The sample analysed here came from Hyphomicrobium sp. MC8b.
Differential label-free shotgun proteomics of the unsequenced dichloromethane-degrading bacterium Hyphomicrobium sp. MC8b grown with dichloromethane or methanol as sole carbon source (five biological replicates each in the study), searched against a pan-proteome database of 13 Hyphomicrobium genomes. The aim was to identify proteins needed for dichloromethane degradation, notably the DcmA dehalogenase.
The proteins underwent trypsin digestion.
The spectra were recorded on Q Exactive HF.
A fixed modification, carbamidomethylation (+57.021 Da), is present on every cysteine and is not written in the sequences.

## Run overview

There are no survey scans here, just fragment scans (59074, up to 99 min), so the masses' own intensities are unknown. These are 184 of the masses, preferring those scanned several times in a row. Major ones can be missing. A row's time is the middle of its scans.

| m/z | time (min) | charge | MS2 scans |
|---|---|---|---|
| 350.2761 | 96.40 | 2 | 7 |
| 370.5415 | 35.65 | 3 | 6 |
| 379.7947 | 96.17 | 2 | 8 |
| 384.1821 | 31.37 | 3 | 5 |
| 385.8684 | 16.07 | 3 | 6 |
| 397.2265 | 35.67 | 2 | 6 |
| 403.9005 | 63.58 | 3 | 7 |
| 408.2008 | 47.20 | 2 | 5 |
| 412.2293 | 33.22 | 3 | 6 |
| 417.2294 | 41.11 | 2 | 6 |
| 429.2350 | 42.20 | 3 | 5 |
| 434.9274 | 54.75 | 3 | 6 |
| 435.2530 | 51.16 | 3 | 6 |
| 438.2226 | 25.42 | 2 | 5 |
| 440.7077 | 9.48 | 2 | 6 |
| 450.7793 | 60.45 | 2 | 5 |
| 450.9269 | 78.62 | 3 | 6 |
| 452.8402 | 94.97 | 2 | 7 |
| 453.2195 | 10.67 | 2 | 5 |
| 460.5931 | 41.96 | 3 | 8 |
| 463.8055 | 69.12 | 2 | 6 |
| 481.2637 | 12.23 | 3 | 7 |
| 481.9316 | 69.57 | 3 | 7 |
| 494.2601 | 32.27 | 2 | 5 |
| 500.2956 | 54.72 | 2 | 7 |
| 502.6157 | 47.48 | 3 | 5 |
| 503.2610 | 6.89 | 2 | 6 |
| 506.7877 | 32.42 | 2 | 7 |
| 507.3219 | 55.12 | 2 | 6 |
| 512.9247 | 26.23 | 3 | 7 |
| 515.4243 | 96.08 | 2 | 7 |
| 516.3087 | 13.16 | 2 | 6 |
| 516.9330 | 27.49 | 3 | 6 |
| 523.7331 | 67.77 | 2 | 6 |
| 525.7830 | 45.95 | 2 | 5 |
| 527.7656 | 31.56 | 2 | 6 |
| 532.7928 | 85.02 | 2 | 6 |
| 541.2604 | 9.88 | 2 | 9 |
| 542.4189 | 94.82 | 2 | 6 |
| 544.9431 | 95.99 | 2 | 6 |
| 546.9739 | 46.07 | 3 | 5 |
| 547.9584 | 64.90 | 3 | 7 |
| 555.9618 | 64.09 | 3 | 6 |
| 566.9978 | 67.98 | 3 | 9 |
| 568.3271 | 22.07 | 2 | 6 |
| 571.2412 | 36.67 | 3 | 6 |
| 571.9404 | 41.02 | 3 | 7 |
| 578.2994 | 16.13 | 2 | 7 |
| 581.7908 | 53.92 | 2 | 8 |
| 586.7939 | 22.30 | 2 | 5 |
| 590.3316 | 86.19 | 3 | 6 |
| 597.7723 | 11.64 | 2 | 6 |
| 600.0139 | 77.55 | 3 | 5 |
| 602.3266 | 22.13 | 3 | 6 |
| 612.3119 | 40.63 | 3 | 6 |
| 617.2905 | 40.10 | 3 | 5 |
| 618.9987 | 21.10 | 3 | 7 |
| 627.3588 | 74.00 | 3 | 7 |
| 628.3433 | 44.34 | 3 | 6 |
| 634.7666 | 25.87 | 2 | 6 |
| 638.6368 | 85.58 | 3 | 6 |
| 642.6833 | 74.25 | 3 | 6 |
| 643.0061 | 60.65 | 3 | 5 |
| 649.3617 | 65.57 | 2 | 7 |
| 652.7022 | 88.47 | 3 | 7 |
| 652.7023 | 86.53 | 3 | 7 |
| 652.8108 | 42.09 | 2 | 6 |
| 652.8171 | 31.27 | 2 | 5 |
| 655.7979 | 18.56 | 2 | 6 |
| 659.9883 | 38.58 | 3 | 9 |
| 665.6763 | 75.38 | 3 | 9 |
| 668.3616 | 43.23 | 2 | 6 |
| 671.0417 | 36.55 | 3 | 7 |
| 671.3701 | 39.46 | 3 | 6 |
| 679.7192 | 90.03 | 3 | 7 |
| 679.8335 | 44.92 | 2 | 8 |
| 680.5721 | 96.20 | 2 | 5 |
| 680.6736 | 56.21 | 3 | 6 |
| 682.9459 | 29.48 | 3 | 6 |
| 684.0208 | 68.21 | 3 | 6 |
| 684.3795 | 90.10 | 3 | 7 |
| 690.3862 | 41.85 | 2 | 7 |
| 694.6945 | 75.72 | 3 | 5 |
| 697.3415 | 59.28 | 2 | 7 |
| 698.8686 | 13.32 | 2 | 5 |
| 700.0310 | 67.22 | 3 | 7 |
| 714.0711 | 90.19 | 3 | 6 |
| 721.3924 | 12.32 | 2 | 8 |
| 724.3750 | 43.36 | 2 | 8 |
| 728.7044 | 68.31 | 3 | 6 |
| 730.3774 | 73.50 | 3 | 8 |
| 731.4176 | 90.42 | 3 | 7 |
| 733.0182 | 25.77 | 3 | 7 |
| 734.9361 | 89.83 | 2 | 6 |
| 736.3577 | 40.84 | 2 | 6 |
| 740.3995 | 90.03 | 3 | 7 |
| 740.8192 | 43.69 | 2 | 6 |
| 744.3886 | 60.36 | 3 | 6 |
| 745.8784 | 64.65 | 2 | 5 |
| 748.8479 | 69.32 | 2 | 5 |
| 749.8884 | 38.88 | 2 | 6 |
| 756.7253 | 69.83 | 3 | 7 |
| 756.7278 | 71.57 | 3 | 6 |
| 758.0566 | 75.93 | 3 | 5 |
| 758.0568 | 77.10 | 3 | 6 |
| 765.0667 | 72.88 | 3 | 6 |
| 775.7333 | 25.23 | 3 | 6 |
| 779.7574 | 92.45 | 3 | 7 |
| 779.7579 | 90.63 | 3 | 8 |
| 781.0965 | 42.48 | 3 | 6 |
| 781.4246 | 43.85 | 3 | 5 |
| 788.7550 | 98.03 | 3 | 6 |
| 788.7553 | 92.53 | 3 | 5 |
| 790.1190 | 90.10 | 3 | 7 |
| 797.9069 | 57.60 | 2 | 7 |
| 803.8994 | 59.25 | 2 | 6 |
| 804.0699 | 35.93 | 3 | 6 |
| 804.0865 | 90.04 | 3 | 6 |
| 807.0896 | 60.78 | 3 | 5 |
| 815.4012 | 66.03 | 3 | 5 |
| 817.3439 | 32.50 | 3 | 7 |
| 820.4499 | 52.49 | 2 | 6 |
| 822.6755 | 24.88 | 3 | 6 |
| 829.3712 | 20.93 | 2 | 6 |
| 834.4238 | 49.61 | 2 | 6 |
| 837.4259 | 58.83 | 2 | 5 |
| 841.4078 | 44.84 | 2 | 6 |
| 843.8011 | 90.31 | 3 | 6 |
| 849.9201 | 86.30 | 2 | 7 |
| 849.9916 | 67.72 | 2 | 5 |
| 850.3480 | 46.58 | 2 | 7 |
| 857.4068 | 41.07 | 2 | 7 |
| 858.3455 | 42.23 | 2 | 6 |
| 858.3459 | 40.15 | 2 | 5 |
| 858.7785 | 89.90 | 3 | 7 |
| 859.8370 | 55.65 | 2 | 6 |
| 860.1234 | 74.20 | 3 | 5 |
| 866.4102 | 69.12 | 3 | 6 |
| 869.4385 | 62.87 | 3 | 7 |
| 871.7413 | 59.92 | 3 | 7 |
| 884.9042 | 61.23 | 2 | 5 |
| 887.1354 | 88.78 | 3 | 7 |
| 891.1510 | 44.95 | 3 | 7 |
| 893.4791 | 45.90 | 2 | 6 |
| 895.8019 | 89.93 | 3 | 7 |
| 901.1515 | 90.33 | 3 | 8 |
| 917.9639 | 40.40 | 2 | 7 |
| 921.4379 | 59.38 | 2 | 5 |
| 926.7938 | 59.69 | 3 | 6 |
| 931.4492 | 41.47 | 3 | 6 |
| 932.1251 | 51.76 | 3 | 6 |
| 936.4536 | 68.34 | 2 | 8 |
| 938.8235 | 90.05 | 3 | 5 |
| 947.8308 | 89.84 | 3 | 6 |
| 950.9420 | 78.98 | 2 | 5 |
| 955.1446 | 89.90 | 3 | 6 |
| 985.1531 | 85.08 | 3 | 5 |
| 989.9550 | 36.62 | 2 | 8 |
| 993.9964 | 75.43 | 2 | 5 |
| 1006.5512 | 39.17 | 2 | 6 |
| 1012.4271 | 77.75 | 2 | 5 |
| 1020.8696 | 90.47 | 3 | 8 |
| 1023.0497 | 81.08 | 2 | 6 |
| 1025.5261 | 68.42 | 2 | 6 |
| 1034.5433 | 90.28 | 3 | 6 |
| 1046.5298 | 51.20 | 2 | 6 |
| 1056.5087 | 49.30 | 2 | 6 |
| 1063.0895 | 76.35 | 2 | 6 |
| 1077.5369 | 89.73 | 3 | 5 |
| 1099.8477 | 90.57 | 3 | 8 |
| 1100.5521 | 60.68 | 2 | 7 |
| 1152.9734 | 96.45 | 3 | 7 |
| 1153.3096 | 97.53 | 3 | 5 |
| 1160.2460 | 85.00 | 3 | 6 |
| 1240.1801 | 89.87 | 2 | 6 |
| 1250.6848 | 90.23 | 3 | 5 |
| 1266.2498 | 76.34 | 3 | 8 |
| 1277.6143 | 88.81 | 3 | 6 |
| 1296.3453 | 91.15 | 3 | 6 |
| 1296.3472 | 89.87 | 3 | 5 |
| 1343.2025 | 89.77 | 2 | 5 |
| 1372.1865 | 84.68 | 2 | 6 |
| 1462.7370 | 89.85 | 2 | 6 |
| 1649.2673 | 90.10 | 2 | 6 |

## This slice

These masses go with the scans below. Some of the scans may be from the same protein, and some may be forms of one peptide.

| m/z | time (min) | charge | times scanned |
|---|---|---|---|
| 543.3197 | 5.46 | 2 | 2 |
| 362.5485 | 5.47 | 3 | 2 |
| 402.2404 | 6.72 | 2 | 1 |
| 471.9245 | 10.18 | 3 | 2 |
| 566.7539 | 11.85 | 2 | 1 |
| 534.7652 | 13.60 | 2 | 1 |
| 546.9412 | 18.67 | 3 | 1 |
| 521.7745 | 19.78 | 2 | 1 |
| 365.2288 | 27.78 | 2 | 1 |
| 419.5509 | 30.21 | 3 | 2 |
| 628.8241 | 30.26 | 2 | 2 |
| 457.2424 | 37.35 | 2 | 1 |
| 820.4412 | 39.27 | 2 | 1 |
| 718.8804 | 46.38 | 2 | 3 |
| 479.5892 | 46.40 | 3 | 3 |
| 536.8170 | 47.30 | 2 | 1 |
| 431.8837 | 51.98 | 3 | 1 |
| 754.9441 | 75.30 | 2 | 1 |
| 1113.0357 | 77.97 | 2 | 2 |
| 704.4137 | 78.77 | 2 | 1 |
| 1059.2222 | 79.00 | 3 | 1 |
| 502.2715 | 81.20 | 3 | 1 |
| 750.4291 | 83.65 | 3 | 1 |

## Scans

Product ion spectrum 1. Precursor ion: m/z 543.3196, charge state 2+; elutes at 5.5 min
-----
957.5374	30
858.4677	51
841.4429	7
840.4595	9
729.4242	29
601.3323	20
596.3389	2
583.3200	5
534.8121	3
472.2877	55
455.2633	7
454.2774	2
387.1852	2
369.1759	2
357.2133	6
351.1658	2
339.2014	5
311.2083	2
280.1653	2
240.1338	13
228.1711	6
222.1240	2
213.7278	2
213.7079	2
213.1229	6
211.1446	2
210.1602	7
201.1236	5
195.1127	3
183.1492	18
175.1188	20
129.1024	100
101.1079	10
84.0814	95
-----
Marked peaks: 175.1188 = y1 +R, 472.2877 = y4 +PTV, 601.3323 = y5 +E, 729.4242 = y6 +K, 858.4677 = y7 +E, 957.5374 = y8 +V, 228.1711 = b2 +KV, 357.2133 = b3 +E, 454.2774 = y4-H2O, 455.2633 = y4-NH3, 583.3200 = y5-H2O, 840.4595 = y7-H2O, 841.4429 = y7-NH3, 210.1602 = b2-H2O, 211.1446 = b2-NH3, 339.2014 = b3-H2O, 596.3389 = b5-H2O, 101.1079 = a1, 201.1236 = internal-TV, 369.1759 = internal-EKE-H2O, 387.1852 = internal-EKE, 84.0814 = Imm-K-NH3
Match: KVEKEPTVR - near certain

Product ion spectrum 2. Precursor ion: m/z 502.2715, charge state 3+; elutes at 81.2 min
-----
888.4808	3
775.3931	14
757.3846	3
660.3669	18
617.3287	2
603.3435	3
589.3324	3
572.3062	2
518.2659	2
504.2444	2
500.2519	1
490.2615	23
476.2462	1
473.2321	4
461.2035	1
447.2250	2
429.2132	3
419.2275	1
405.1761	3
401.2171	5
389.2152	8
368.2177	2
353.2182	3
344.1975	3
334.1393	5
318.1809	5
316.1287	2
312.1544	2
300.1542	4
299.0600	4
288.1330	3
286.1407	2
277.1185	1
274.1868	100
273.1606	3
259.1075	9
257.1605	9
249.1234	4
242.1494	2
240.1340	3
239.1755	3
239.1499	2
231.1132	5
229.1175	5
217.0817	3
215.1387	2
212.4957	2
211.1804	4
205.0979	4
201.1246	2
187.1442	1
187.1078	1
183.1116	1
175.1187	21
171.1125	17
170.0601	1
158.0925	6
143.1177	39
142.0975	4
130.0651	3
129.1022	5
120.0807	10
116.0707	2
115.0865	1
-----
Marked peaks: no assignments
Match: not identified

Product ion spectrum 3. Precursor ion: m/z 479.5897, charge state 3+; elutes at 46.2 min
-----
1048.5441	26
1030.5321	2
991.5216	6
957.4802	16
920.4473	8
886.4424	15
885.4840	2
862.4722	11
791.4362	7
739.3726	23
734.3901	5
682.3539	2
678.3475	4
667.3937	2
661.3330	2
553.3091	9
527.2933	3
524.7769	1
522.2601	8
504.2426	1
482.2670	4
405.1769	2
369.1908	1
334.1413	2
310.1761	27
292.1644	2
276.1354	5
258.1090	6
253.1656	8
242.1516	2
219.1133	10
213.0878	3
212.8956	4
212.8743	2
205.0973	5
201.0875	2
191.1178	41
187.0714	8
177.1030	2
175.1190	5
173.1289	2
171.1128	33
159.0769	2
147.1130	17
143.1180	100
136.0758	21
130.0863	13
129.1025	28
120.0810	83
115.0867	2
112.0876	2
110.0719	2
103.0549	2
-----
Marked peaks: 147.1130 = y1 +K, 310.1761 = y2 +Y, 522.2601 = y4 +PD, 678.3475 = y5 +R, 791.4362 = y6 +L, 862.4722 = y7 +A, 991.5216 = y8 +E, 1048.5441 = y9 +G, 524.7769 = y9²⁺, 171.1128 = b2 +AV, 242.1516 = b3 +A, 129.1025 = y1-H2O, 130.0863 = y1-NH3, 292.1644 = y2-H2O, 504.2426 = y4-H2O, 661.3330 = y5-NH3, 1030.5321 = y9-H2O, 143.1180 = a2, 159.0769 = internal-GE-CO, 177.1030 = internal-FG-CO, 187.0714 = internal-GE, 191.1178 = internal-AF-CO, 201.0875 = internal-EA, 205.0973 = internal-FG, 213.0878 = internal-PD, 219.1133 = internal-AF, 258.1090 = internal-GEA, 276.1354 = internal-AFG, 334.1413 = internal-FGE, 369.1908 = internal-RPD, 405.1769 = internal-AFGE, 112.0876 = Imm-R-NH3, 120.0810 = Imm-F, 136.0758 = Imm-Y
Match: AVAFGEALRPDYK - near certain

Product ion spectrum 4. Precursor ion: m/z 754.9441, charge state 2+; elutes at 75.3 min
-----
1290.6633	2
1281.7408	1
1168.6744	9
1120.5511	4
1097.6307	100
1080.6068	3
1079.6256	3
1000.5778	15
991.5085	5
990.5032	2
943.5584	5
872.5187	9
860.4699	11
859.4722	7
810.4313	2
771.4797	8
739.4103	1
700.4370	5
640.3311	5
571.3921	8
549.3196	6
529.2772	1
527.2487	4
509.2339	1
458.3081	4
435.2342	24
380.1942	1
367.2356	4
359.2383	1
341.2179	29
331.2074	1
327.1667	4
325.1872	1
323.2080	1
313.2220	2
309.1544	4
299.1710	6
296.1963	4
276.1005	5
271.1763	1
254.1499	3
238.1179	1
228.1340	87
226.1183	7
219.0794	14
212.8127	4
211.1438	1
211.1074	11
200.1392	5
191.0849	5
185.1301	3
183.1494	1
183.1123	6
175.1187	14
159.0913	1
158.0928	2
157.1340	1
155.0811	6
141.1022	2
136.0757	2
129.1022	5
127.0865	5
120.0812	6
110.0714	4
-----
Marked peaks: 175.1187 = y1 +R, 359.2383 = y3 +AL, 458.3081 = y4 +V, 571.3921 = y5 +I, 700.4370 = y6 +E, 872.5187 = y8 +TA, 943.5584 = y9 +A, 1000.5778 = y10 +G, 1097.6307 = y11 +P, 549.3196 = y11²⁺, 1168.6744 = y12 +A, 1281.7408 = y13 +L, 228.1340 = b2 +LN, 341.2179 = b3 +L, 158.0928 = y1-NH3, 271.1763 = y2-NH3, 1079.6256 = y11-H2O, 1080.6068 = y11-NH3, 211.1074 = b2-NH3, 323.2080 = b3-H2O, 200.1392 = a2, 313.2220 = a3, 127.0865 = internal-PG-CO, 155.0811 = internal-PG, 157.1340 = internal-LA-CO, 185.1301 = internal-LA, 226.1183 = internal-APG, 299.1710 = internal-NLA, 327.1667 = internal-PGAT, 527.2487 = internal-PGATAE
Match: LNLAPGATAEIVALR - near certain

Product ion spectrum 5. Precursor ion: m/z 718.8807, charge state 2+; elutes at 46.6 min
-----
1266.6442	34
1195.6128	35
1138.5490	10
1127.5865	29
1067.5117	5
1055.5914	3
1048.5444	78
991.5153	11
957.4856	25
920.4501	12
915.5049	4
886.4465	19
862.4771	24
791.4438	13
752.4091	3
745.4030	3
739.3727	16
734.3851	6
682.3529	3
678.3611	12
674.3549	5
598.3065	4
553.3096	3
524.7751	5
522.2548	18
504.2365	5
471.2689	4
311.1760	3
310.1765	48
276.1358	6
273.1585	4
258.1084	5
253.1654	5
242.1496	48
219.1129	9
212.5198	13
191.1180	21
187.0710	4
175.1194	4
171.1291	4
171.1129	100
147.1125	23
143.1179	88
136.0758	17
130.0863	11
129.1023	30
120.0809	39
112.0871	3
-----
Same neutral mass as scan 3, in a different charge state and at about the same time. Recurring here: scan 3's y2, y4, y5, y6, y7, y8, y9 and y9²⁺.
Marked peaks: 147.1125 = y1 +K, 310.1765 = y2 +Y, 522.2548 = y4 +PD, 678.3611 = y5 +R, 791.4438 = y6 +L, 862.4771 = y7 +A, 991.5153 = y8 +E, 1048.5444 = y9 +G, 524.7751 = y9²⁺, 1195.6128 = y10 +F, 598.3065 = y10²⁺, 1266.6442 = y11 +A, 171.1129 = b2 +AV, 242.1496 = b3 +A, 915.5049 = b9, 1127.5865 = b11 +PD, 129.1023 = y1-H2O, 130.0863 = y1-NH3, 674.3549 = y12-H2O²⁺, 143.1179 = a2, 187.0710 = internal-GE, 191.1180 = internal-AF-CO, 219.1129 = internal-AF, 258.1084 = internal-GEA, 276.1358 = internal-AFG, 112.0871 = Imm-R-NH3, 120.0809 = Imm-F, 136.0758 = Imm-Y
Match: AVAFGEALRPDYK - near certain

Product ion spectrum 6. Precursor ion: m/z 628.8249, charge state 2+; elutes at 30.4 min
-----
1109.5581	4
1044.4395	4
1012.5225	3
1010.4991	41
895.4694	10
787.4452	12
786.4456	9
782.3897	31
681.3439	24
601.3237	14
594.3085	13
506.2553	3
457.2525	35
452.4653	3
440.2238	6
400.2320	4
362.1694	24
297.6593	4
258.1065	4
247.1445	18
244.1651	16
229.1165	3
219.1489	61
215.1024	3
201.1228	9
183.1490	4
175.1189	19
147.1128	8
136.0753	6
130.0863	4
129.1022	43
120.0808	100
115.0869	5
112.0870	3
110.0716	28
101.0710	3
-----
Marked peaks: 175.1189 = y1 +R, 400.2320 = y3 +PQ, 457.2525 = y4 +G, 594.3085 = y5 +H, 297.6593 = y5²⁺, 681.3439 = y6 +S, 782.3897 = y7 +T, 895.4694 = y8 +L, 1010.4991 = y9 +D, 1109.5581 = y10 +V, 247.1445 = b2 +FV, 362.1694 = b3 +D, 440.2238 = y4-NH3, 219.1489 = a2, 201.1228 = internal-DL-CO, 215.1024 = internal-VD, 229.1165 = internal-DL, 101.0710 = Imm-Q, 110.0716 = Imm-H, 112.0870 = Imm-R-NH3, 120.0808 = Imm-F
Match: FVDLTSHGPQR - near certain

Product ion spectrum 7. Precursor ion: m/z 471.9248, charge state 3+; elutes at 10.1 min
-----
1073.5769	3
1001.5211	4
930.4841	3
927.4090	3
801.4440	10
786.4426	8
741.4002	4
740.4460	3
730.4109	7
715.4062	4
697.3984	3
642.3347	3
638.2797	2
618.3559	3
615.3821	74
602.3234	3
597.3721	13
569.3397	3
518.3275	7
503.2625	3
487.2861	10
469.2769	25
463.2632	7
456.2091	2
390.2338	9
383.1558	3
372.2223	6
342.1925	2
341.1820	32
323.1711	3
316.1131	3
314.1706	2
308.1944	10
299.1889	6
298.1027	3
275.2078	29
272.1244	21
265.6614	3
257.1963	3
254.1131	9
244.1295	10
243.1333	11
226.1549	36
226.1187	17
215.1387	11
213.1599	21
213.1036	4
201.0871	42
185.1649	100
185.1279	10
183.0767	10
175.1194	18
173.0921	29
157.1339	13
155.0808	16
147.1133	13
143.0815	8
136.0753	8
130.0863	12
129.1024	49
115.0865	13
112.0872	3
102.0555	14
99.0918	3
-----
Marked peaks: 147.1133 = y1 +K, 275.2078 = y2 +K, 390.2338 = y3 +D, 518.3275 = y4 +K, 615.3821 = y5 +P, 308.1944 = y5²⁺, 730.4109 = y6 +D, 801.4440 = y7 +A, 930.4841 = y8 +E, 1001.5211 = y9 +A, 213.1599 = b2 +VI, 129.1024 = y1-H2O, 130.0863 = y1-NH3, 257.1963 = y2-H2O, 372.2223 = y3-H2O, 597.3721 = y5-H2O, 299.1889 = y5-H2O²⁺, 185.1649 = a2, 254.1131 = internal-EAA-H2O, 272.1244 = internal-EAA, 298.1027 = internal-EAD-H2O, 314.1706 = internal-IEA, 316.1131 = internal-EAD, 341.1820 = internal-DPK, 456.2091 = internal-DPKD, 469.2769 = internal-PKDK, 102.0555 = Imm-E
Match: VIEAAEADPKDKK - near certain

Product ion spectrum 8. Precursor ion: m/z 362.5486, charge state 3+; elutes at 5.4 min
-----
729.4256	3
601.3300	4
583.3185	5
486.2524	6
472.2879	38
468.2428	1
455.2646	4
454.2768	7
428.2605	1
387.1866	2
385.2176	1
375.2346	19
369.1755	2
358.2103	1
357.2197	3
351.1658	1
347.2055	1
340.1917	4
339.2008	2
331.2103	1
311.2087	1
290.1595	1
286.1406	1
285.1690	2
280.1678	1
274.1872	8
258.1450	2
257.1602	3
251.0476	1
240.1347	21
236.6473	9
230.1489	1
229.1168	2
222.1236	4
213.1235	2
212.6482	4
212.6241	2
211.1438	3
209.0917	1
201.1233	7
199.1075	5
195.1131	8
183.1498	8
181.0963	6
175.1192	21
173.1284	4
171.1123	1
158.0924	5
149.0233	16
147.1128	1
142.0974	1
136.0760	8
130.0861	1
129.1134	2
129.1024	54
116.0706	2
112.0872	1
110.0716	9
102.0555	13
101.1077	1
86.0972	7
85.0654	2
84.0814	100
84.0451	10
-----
The same neutral mass as scan 1, in a different charge state and at about the same time. Shared peaks include scan 1's y1, y4, y5 and y6.
Marked peaks: 175.1192 = y1 +R, 274.1872 = y2 +V, 375.2346 = y3 +T, 472.2879 = y4 +P, 236.6473 = y4²⁺, 601.3300 = y5 +E, 729.4256 = y6 +K, 158.0924 = y1-NH3, 257.1602 = y2-NH3, 358.2103 = y3-NH3, 454.2768 = y4-H2O, 455.2646 = y4-NH3, 583.3185 = y5-H2O, 211.1438 = b2-NH3, 339.2008 = b3-H2O, 101.1077 = a1, 369.1755 = internal-EKE-H2O, 387.1866 = internal-EKE, 486.2524 = internal-VEKE, 84.0451 = Imm-E-H2O, 84.0814 = Imm-K-NH3, 102.0555 = Imm-E, 112.0872 = Imm-R-NH3, 129.1134 = Imm-R
Match: KVEKEPTVR - near certain

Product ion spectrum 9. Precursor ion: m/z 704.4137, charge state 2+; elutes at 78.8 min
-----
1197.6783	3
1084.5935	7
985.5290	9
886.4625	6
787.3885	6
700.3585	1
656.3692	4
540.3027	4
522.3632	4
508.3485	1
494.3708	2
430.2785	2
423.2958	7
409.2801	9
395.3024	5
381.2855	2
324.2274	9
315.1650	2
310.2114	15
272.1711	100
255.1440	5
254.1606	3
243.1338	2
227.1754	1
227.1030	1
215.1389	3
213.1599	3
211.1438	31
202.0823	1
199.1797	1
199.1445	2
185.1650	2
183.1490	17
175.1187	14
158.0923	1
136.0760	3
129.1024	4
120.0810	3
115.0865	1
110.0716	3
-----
Marked peaks: 175.1187 = y1 +R, 272.1711 = y2 +P, 700.3585 = y6, 787.3885 = y7 +S, 886.4625 = y8 +V, 985.5290 = y9 +V, 1084.5935 = y10 +V, 1197.6783 = y11 +I, 211.1438 = b2 +LP, 324.2274 = b3 +I, 423.2958 = b4 +V, 522.3632 = b5 +V, 158.0923 = y1-NH3, 254.1606 = y2-H2O, 255.1440 = y2-NH3, 183.1490 = a2, 395.3024 = a4, 494.3708 = a5, 185.1650 = internal-IV-CO, 199.1445 = internal-VV, 213.1599 = internal-IV, 215.1389 = internal-LE-CO, 243.1338 = internal-LE, 310.2114 = internal-PIV, 409.2801 = internal-PIVV, 508.3485 = internal-PIVVV
Match: LPIVVVSALEDPR - near certain

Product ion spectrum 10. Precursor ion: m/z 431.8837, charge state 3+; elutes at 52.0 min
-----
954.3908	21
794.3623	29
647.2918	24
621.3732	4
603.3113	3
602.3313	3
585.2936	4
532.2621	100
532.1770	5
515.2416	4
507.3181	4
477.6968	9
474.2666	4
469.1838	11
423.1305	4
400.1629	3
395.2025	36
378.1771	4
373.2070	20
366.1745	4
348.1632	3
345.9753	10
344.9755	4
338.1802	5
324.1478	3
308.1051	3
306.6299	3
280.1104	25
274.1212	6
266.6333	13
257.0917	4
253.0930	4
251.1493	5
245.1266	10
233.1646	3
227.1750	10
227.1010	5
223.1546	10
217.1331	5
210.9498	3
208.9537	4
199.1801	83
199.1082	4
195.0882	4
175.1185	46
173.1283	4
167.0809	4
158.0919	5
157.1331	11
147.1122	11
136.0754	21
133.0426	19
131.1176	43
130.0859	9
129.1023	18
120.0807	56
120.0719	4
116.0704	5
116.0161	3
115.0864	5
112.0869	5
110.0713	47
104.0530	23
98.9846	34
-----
Marked peaks: 175.1185 = y1 +R, 338.1802 = y2 +Y, 395.2025 = y3 +G, 532.2621 = y4 +H, 266.6333 = y4²⁺, 647.2918 = y5 +D, 324.1478 = y5²⁺, 794.3623 = y6 +F, 954.3908 = y7 +C, 477.6968 = y7²⁺, 227.1750 = b2 +LI, 158.0919 = y1-NH3, 378.1771 = y3-NH3, 469.1838 = y7-NH3²⁺, 199.1801 = a2, 195.0882 = internal-HG, 253.0930 = internal-DH, 274.1212 = internal-LC, 280.1104 = internal-CF-CO, 308.1051 = internal-CF, 400.1629 = internal-FDH, 423.1305 = internal-CFD, 110.0713 = Imm-H, 112.0869 = Imm-R-NH3, 120.0807 = Imm-F, 133.0426 = Imm-C(cam), 136.0754 = Imm-Y
Match: LILCFDHGYR - near certain

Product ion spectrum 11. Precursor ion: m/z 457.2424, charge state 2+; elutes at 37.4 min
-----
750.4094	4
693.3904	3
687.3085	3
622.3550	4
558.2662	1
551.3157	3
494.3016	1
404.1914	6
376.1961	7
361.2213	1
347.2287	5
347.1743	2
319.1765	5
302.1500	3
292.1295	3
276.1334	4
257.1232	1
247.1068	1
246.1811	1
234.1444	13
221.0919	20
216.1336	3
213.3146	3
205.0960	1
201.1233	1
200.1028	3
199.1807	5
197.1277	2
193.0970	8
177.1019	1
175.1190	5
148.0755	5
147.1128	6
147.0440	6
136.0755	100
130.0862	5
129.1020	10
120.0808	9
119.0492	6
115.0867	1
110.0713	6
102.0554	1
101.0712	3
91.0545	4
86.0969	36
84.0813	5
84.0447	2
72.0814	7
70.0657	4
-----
Marked peaks: 147.1128 = y1 +K, 234.1444 = y2 +S, 347.2287 = y3 +I, 494.3016 = y4 +F, 551.3157 = y5 +G, 622.3550 = y6 +A, 693.3904 = y7 +A, 750.4094 = y8 +G, 221.0919 = b2 +YG, 292.1295 = b3 +A, 129.1020 = y1-H2O, 130.0862 = y1-NH3, 216.1336 = y2-H2O, 193.0970 = a2, 177.1019 = internal-GF-CO, 200.1028 = internal-GAA, 201.1233 = internal-IS, 205.0960 = internal-GF, 257.1232 = internal-GAAG, 276.1334 = internal-AGF, 84.0813 = Imm-K-NH3, 86.0969 = Imm-L/I, 120.0808 = Imm-F, 136.0755 = Imm-Y
Match: YGAAGFISK - near certain

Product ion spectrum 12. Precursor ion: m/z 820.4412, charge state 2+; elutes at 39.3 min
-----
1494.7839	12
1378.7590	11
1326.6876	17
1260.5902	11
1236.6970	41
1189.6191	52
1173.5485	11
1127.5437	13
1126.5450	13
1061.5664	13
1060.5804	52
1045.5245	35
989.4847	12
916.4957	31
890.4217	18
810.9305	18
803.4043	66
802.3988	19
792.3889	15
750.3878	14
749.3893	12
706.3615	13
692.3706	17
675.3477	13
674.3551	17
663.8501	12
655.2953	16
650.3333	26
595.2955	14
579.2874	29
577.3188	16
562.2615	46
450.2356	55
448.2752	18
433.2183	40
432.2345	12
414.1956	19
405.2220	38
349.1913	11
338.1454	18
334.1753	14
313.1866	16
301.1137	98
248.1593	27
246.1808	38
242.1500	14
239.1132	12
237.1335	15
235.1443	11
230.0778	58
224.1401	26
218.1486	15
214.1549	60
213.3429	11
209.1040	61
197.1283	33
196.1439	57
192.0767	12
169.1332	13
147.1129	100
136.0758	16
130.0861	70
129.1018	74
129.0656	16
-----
Marked peaks: 147.1129 = y1 +K, 246.1808 = y2 +V, 448.2752 = y4 +TT, 577.3188 = y5 +E, 706.3615 = y6 +E, 1060.5804 = y9 +LQI, 1189.6191 = y10 +E, 1326.6876 = y11 +H, 663.8501 = y11²⁺, 242.1500 = b2 +QI, 313.1866 = b3 +A, 579.2874 = b5 +HE, 692.3706 = b6 +L, 129.1018 = y1-H2O, 130.0861 = y1-NH3, 224.1401 = b2-H2O, 432.2345 = b4-H2O, 433.2183 = b4-NH3, 562.2615 = b5-NH3, 674.3551 = b6-H2O, 675.3477 = b6-NH3, 803.4043 = b7-NH3, 916.4957 = b8-NH3, 1045.5245 = b9-NH3, 214.1549 = a2, 810.9305 = p-H2O²⁺, 209.1040 = internal-AH, 338.1454 = internal-AHE
Match: QIAHELQIEETTVK via the M+1 peak - near certain

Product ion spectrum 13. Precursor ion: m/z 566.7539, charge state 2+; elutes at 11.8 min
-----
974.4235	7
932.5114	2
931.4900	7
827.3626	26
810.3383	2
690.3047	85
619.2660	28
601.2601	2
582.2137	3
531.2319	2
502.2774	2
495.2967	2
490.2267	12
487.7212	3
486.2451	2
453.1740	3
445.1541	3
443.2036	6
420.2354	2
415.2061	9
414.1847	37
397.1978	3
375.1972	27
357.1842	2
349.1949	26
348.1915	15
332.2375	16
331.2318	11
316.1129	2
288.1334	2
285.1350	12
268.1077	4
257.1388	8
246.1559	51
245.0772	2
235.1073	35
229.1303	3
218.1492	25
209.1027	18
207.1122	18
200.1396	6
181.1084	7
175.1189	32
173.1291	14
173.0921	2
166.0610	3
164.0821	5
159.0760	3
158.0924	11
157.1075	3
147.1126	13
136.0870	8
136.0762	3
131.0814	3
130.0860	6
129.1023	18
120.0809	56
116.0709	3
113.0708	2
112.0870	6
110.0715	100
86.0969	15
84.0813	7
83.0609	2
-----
Marked peaks: 175.1189 = y1 +R, 246.1559 = y2 +A, 375.1972 = y3 +E, 490.2267 = y4 +D, 619.2660 = y5 +E, 690.3047 = y6 +A, 827.3626 = y7 +H, 414.1847 = y7²⁺, 974.4235 = y8 +F, 487.7212 = y8²⁺, 531.2319 = y9²⁺ +S, 159.0760 = b2 +AS, 443.2036 = b4 +FH, 157.1075 = y1-H2O, 158.0924 = y1-NH3, 229.1303 = y2-NH3, 357.1842 = y3-H2O, 601.2601 = y5-H2O, 810.3383 = y7-NH3, 288.1334 = b3-H2O, 131.0814 = a2, 415.2061 = a4, 181.1084 = internal-HA-CO, 207.1122 = internal-SF-CO, 209.1027 = internal-HA, 235.1073 = internal-SF, 245.0772 = internal-ED, 257.1388 = internal-FH-CO, 285.1350 = internal-FH, 316.1129 = internal-AED, 445.1541 = internal-AEDE, 453.1740 = internal-HAED, 110.0715 = Imm-H, 112.0870 = Imm-R-NH3, 120.0809 = Imm-F
Match: ASFHAEDEAR - near certain

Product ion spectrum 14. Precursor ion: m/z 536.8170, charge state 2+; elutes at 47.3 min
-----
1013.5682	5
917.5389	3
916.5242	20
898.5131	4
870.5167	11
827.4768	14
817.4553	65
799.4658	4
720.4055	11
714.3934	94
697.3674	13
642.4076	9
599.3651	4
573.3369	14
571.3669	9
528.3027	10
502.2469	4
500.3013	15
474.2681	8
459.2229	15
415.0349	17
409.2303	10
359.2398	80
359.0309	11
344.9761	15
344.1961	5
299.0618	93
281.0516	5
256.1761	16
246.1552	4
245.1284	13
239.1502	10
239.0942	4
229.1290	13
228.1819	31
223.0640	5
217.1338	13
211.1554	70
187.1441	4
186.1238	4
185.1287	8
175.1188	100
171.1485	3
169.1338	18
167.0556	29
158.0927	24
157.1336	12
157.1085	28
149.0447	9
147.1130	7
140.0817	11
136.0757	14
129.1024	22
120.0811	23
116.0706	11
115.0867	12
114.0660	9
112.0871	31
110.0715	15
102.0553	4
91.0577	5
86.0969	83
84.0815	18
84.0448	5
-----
Marked peaks: 175.1188 = y1 +R, 246.1552 = y2 +A, 359.2398 = y3 +L, 474.2681 = y4 +D, 573.3369 = y5 +V, 720.4055 = y6 +F, 817.4553 = y7 +P, 409.2303 = y7²⁺, 916.5242 = y8 +V, 256.1761 = b2 +RV, 500.3013 = b4 +PF, 599.3651 = b5 +V, 714.3934 = b6 +D, 827.4768 = b7 +L, 898.5131 = b8 +A, 157.1085 = y1-H2O, 158.0927 = y1-NH3, 229.1290 = y2-NH3, 239.1502 = b2-NH3, 697.3674 = b6-NH3, 228.1819 = a2, 571.3669 = a5, 870.5167 = a8, 528.3027 = p-NH3²⁺, 157.1336 = internal-LA-CO, 185.1287 = internal-LA, 217.1338 = internal-PF-CO, 245.1284 = internal-PF, 344.1961 = internal-VPF, 459.2229 = internal-PFVD, 86.0969 = Imm-L/I, 112.0871 = Imm-R-NH3, 120.0811 = Imm-F
Match: RVPFVDLAR - near certain

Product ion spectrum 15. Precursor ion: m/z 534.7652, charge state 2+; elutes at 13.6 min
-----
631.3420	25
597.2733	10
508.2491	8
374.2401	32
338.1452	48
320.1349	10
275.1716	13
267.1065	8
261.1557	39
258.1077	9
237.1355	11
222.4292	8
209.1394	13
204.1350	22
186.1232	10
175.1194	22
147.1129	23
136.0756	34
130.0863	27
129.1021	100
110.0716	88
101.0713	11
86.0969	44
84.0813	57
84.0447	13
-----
Marked peaks: no assignments
Match: unidentified

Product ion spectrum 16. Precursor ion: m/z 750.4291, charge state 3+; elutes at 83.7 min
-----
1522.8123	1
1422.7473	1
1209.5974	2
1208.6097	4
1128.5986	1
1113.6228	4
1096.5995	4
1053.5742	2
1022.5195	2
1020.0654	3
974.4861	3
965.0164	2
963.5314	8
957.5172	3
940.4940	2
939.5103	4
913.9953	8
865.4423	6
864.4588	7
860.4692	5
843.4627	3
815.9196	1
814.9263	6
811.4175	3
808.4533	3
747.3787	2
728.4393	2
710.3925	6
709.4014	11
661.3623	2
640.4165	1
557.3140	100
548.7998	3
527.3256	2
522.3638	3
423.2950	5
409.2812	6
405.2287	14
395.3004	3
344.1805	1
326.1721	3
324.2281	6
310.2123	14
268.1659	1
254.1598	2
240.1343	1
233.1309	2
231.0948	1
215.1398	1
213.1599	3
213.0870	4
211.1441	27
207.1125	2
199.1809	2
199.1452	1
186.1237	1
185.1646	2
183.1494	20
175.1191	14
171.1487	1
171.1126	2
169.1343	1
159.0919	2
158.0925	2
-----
Relative to scan 9, the neutral mass is about 841.45 Da heavier. Recurring here: that scan's b2, b3, b4, b5 and y1. Moved by the same mass: that scan's y2 to 1113.6228 (y9 here).
Marked peaks: 175.1191 = y1 +R, 405.2287 = y3 +VM, 747.3787 = y6 +VQD, 860.4692 = y7 +I, 1113.6228 = y9 +PR, 557.3140 = y9²⁺, 814.9263 = y14²⁺, 864.4588 = y15²⁺ +V, 913.9953 = y16²⁺ +V, 963.5314 = y17²⁺ +V, 1020.0654 = y18²⁺ +I, 211.1441 = b2 +LP, 324.2281 = b3 +I, 423.2950 = b4 +V, 522.3638 = b5 +V, 158.0925 = y1-NH3, 1096.5995 = y9-NH3, 548.7998 = y9-NH3²⁺, 183.1494 = a2, 395.3004 = a4, 171.1487 = internal-VV-CO, 185.1646 = internal-IV-CO, 199.1452 = internal-VV, 213.0870 = internal-DP, 213.1599 = internal-IV, 254.1598 = internal-PR, 310.2123 = internal-PIV, 409.2812 = internal-PIVV, 709.4014 = internal-PRIVQD
Match: LPIVVVSALEDPRIVQDVMR - near certain

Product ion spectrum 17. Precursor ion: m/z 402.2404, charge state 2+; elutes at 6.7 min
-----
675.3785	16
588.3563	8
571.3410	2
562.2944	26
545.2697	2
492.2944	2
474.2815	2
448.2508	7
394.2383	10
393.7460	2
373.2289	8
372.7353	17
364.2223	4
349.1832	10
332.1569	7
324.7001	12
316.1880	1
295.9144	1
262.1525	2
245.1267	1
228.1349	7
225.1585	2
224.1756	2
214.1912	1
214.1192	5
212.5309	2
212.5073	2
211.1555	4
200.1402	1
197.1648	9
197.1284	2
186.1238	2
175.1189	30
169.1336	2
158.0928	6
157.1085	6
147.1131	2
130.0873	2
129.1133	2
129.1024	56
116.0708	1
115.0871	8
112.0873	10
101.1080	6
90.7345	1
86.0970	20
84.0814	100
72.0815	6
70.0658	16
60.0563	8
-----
Marked peaks: 175.1189 = y1 +R, 262.1525 = y2 +S, 349.1832 = y3 +S, 448.2508 = y4 +V, 562.2944 = y5 +N, 675.3785 = y6 +L, 157.1085 = y1-H2O, 158.0928 = y1-NH3, 245.1267 = y2-NH3, 332.1569 = y3-NH3, 545.2697 = y5-NH3, 224.1756 = b2-H2O, 225.1585 = b2-NH3, 101.1080 = a1, 214.1912 = a2, 72.0815 = Imm-V, 84.0814 = Imm-K-NH3, 86.0970 = Imm-L/I, 112.0873 = Imm-R-NH3, 129.1133 = Imm-R
Match: KLNVSSR - near certain

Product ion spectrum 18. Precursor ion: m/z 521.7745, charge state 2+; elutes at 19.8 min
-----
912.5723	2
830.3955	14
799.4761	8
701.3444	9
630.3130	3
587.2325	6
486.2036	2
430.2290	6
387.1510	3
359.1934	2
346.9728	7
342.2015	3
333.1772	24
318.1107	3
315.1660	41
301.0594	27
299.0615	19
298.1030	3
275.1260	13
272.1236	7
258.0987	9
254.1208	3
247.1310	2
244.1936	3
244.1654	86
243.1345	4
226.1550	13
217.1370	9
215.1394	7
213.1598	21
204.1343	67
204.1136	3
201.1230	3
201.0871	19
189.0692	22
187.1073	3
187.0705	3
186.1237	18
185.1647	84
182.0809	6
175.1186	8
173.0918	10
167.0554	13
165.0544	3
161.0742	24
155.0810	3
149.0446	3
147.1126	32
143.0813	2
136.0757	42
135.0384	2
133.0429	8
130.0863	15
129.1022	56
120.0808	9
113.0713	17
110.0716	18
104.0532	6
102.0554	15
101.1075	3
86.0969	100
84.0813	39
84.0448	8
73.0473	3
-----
Compared with scan 7, this peptide measures about 371.22 Da lighter. Recurring here: scan 7's b2 and y1. Moved by the same mass: that scan's y5 to 244.1654 (y2 here), y6 to 359.1934 (y3 here), y7 to 430.2290 (y4 here), y9 to 630.3130 (y6 here).
Marked peaks: 147.1126 = y1 +K, 244.1654 = y2 +P, 359.1934 = y3 +D, 430.2290 = y4 +A, 630.3130 = y6 +AE, 701.3444 = y7 +A, 830.3955 = y8 +E, 213.1598 = b2 +VI, 342.2015 = b3 +E, 129.1022 = y1-H2O, 130.0863 = y1-NH3, 226.1550 = y2-H2O, 185.1647 = a2, 272.1236 = internal-EAA, 387.1510 = internal-AEAD, 84.0448 = Imm-E-H2O, 84.0813 = Imm-K-NH3, 86.0969 = Imm-L/I, 101.1075 = Imm-K, 102.0554 = Imm-E
Match: VIEAAEADPK - near certain

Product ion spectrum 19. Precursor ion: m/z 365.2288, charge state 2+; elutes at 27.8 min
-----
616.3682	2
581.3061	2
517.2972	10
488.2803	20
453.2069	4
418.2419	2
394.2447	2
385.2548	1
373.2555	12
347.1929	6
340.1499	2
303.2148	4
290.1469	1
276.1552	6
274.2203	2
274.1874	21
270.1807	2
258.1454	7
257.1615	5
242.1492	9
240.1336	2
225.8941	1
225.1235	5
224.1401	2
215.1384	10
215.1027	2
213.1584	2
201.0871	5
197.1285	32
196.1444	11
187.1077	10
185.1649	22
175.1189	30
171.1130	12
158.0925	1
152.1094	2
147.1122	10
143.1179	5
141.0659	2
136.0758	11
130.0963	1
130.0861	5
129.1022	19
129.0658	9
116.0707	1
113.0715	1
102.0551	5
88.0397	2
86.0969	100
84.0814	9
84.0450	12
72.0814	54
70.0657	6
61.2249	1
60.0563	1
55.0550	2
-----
Marked peaks: 147.1122 = y1 +K, 276.1552 = y2 +E, 347.1929 = y3 +A, 517.2972 = y5 +GL, 616.3682 = y6 +V, 213.1584 = b2 +LV, 270.1807 = b3 +G, 129.1022 = y1-H2O, 130.0861 = y1-NH3, 258.1454 = y2-H2O, 185.1649 = a2, 143.1179 = internal-GL-CO, 171.1130 = internal-GL, 201.0871 = internal-AE, 242.1492 = internal-GLA, 72.0814 = Imm-V, 84.0450 = Imm-E-H2O, 84.0814 = Imm-K-NH3, 86.0969 = Imm-L/I, 102.0551 = Imm-E
Match: LVGLAEK - near certain

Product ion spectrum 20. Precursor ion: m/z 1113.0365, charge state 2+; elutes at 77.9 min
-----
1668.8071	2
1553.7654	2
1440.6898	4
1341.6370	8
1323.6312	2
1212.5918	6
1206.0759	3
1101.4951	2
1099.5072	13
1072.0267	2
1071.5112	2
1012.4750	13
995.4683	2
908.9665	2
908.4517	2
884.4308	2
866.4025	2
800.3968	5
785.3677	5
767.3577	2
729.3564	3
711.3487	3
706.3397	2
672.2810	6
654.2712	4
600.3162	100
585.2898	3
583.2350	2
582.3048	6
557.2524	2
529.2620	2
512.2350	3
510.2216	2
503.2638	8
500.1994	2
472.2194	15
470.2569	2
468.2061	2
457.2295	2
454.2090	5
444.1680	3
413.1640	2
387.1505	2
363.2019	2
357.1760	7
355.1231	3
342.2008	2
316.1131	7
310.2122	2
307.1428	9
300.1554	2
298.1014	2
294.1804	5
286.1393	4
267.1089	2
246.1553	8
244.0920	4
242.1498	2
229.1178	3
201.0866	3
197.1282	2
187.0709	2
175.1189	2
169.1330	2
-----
Marked peaks: no assignments
Match: no confident match

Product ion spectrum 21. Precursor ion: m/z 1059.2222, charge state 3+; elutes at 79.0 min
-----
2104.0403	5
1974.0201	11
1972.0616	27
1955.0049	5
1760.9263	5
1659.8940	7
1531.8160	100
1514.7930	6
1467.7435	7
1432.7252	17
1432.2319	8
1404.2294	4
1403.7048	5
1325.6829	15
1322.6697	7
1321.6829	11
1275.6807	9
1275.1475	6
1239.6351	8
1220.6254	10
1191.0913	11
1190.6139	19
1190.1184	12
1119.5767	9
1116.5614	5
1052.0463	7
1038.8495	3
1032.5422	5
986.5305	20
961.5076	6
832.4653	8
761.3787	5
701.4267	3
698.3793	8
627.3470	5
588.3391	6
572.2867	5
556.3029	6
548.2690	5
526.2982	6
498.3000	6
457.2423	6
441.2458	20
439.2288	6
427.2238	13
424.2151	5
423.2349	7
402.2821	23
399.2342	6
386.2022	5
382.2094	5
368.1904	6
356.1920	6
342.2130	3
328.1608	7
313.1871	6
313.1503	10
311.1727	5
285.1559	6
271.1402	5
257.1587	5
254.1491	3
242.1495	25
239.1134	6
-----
Marked peaks: 402.2821 = y3 +KVR, 588.3391 = y5 +AD, 701.4267 = y6 +L, 1190.6139 = y11, 1659.8940 = y15, 1972.0616 = y18 +PNT, 986.5305 = y18²⁺, 1052.0463 = y19²⁺ +M, 1116.5614 = y20²⁺ +E, 1190.1184 = y21²⁺ +F, 1239.6351 = y22²⁺ +V, 1275.1475 = y23²⁺ +A, 1325.6829 = y24²⁺ +T, 1403.7048 = y26²⁺ +GV, 1432.2319 = y27²⁺ +G, 1467.7435 = y28²⁺ +A, 242.1495 = b3 +AAV, 313.1871 = b4 +A, 427.2238 = b6 +GG, 526.2982 = b7 +V, 627.3470 = b8 +T, 698.3793 = b9 +A, 257.1587 = y2-NH3, 342.2130 = y6-H2O²⁺, 1955.0049 = y18-NH3, 1321.6829 = b27-NH3²⁺, 399.2342 = a6, 498.3000 = a7, 285.1559 = internal-VAGG, 313.1503 = internal-PNT, 1432.7252 = y27²⁺ isotope
Match: AAVAGGVTAVFEMPNTK[Methyl]P[Oxidation]LTTSAETLADKVR - long shot; alternatively AAVAGGVTAVFEMP[Oxidation]NTK[Methyl]PLTTSAETLADKVR - long shot

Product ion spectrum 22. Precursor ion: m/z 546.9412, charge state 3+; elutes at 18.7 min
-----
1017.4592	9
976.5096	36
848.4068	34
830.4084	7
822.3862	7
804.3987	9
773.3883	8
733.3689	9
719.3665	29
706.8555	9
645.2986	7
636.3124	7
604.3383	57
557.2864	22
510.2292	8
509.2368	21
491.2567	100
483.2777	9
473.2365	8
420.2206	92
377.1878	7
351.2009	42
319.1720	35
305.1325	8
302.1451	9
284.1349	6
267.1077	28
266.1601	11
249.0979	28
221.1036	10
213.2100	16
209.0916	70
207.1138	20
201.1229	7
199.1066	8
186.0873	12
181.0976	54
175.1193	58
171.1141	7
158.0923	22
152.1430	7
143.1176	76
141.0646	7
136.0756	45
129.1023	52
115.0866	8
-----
Marked peaks: 175.1193 = y1 +R, 319.1720 = y3 +GS, 420.2206 = y4 +T, 491.2567 = y5 +A, 604.3383 = y6 +L, 719.3665 = y7 +D, 848.4068 = y8 +E, 976.5096 = y9 +K, 557.2864 = y10²⁺ +H, 706.8555 = y13²⁺ +GLE, 158.0923 = y1-NH3, 302.1451 = y3-NH3, 830.4084 = y8-H2O, 209.0916 = b2-H2O, 645.2986 = b6-H2O, 773.3883 = b7-H2O, 1017.4592 = b9-H2O, 509.2368 = b9-H2O²⁺, 199.1066 = a2, 143.1176 = internal-GL-CO, 171.1141 = internal-GL, 249.0979 = internal-EH-H2O, 266.1601 = internal-HK, 267.1077 = internal-EH, 510.2292 = internal-HKED
Match: EPGLEHKEDLATGSR - near certain

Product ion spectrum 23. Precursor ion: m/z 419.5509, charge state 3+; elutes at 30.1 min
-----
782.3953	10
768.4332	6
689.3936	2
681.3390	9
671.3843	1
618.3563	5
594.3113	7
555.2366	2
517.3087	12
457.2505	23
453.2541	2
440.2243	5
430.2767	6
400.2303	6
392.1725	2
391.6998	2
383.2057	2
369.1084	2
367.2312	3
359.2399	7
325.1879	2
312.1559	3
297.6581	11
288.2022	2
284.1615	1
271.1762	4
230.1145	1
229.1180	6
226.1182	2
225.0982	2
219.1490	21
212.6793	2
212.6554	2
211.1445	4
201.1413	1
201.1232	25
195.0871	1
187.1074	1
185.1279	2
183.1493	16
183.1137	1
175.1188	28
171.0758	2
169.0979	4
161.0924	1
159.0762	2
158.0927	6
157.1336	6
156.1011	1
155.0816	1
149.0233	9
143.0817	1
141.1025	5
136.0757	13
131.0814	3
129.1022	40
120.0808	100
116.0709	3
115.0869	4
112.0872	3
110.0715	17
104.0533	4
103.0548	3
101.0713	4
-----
Same neutral mass as scan 6, in a different charge state and at about the same time. The peaks in common include scan 6's y1, y3, y4, y5, y5²⁺, y6 and y7.
Marked peaks: 175.1188 = y1 +R, 400.2303 = y3 +PQ, 457.2505 = y4 +G, 594.3113 = y5 +H, 297.6581 = y5²⁺, 681.3390 = y6 +S, 782.3953 = y7 +T, 391.6998 = y7²⁺, 158.0927 = y1-NH3, 383.2057 = y3-NH3, 440.2243 = y4-NH3, 219.1490 = a2, 155.0816 = internal-GP, 195.0871 = internal-HG, 201.1232 = internal-DL-CO, 225.0982 = internal-SH, 226.1182 = internal-PQ, 229.1180 = internal-DL, 101.0713 = Imm-Q, 110.0715 = Imm-H, 112.0872 = Imm-R-NH3, 120.0808 = Imm-F
Match: FVDLTSHGPQR - near certain

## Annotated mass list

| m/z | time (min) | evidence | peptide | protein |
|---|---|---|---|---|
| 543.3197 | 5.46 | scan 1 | KVEKEPTVR | rplS |
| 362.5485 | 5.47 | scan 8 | KVEKEPTVR | rplS |
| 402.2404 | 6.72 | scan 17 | KLNVSSR | LuxR family transcriptional regulator (N0BG54) |
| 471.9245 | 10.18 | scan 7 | VIEAAEADPKDKK | rplS |
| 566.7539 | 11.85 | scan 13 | ASFHAEDEAR | Dihydroorotase (A0A1I7NGT0) |
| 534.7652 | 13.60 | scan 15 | unassigned | - |
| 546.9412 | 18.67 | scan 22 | EPGLEHKEDLATGSR | Dihydroorotase (A0A1I7NGT0) |
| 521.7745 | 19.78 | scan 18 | VIEAAEADPK | rplS |
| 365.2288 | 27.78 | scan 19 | LVGLAEK | Dihydroorotase (A0A1I7NGT0) |
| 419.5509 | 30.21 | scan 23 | FVDLTSHGPQR | Dihydroorotase (A0A1I7NGT0) |
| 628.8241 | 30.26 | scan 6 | FVDLTSHGPQR | Dihydroorotase (A0A1I7NGT0) |
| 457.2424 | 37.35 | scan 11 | YGAAGFISK | LuxR family transcriptional regulator (N0BG54) |
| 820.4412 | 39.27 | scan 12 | QIAHELQIEETTVK via the M+1 peak | LuxR family transcriptional regulator (N0BG54) |
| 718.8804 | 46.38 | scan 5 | AVAFGEALRPDYK | - |
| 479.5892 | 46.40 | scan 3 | AVAFGEALRPDYK | - |
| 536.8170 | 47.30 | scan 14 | RVPFVDLAR | recF |
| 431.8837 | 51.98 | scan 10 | LILCFDHGYR | recF |
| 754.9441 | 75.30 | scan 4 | LNLAPGATAEIVALR | - |
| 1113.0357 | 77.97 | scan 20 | unassigned | - |
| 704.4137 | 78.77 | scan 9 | LPIVVVSALEDPR | LuxR family transcriptional regulator (N0BG54) |
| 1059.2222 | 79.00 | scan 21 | AAVAGGVTAVFEMPNTK[Methyl]P[Oxidation]LTTSAETLADKVR (only a guess) | Dihydroorotase (A0A1I7NGT0) (or a close relative), if the peptide is right |
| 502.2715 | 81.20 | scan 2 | unassigned | - |
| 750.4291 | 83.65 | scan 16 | LPIVVVSALEDPRIVQDVMR | LuxR family transcriptional regulator (N0BG54) |

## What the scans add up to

- Scans 1, 7, 8 and 18: 3 peptides of Large ribosomal subunit protein bL19 (rplS, N0BC26, Hyphomicrobium denitrificans). These scans cover residues 36-48 and 50-58 of its 231 residues.
- Scans 6, 13, 19, 22 and 23: 4 peptides of Dihydroorotase (SAMN04488557_2139, A0A1I7NGT0, Hyphomicrobium facile). These scans cover residues 68-82, 179-188, 220-226 and 350-360 of its 445 residues. Scan 21 may belong here too.
- Scans 9, 11, 12, 16 and 17: 5 peptides of LuxR family transcriptional regulator (HYPDE_38808, N0BG54, Hyphomicrobium denitrificans). These scans cover residues 80-108, 174-187 and 196-202 of its 225 residues.
- Scans 10 and 14: 2 peptides of DNA replication and repair protein RecF (recF, N0AZV7, Hyphomicrobium denitrificans). These scans cover residues 64-72 and 195-204 of its 429 residues.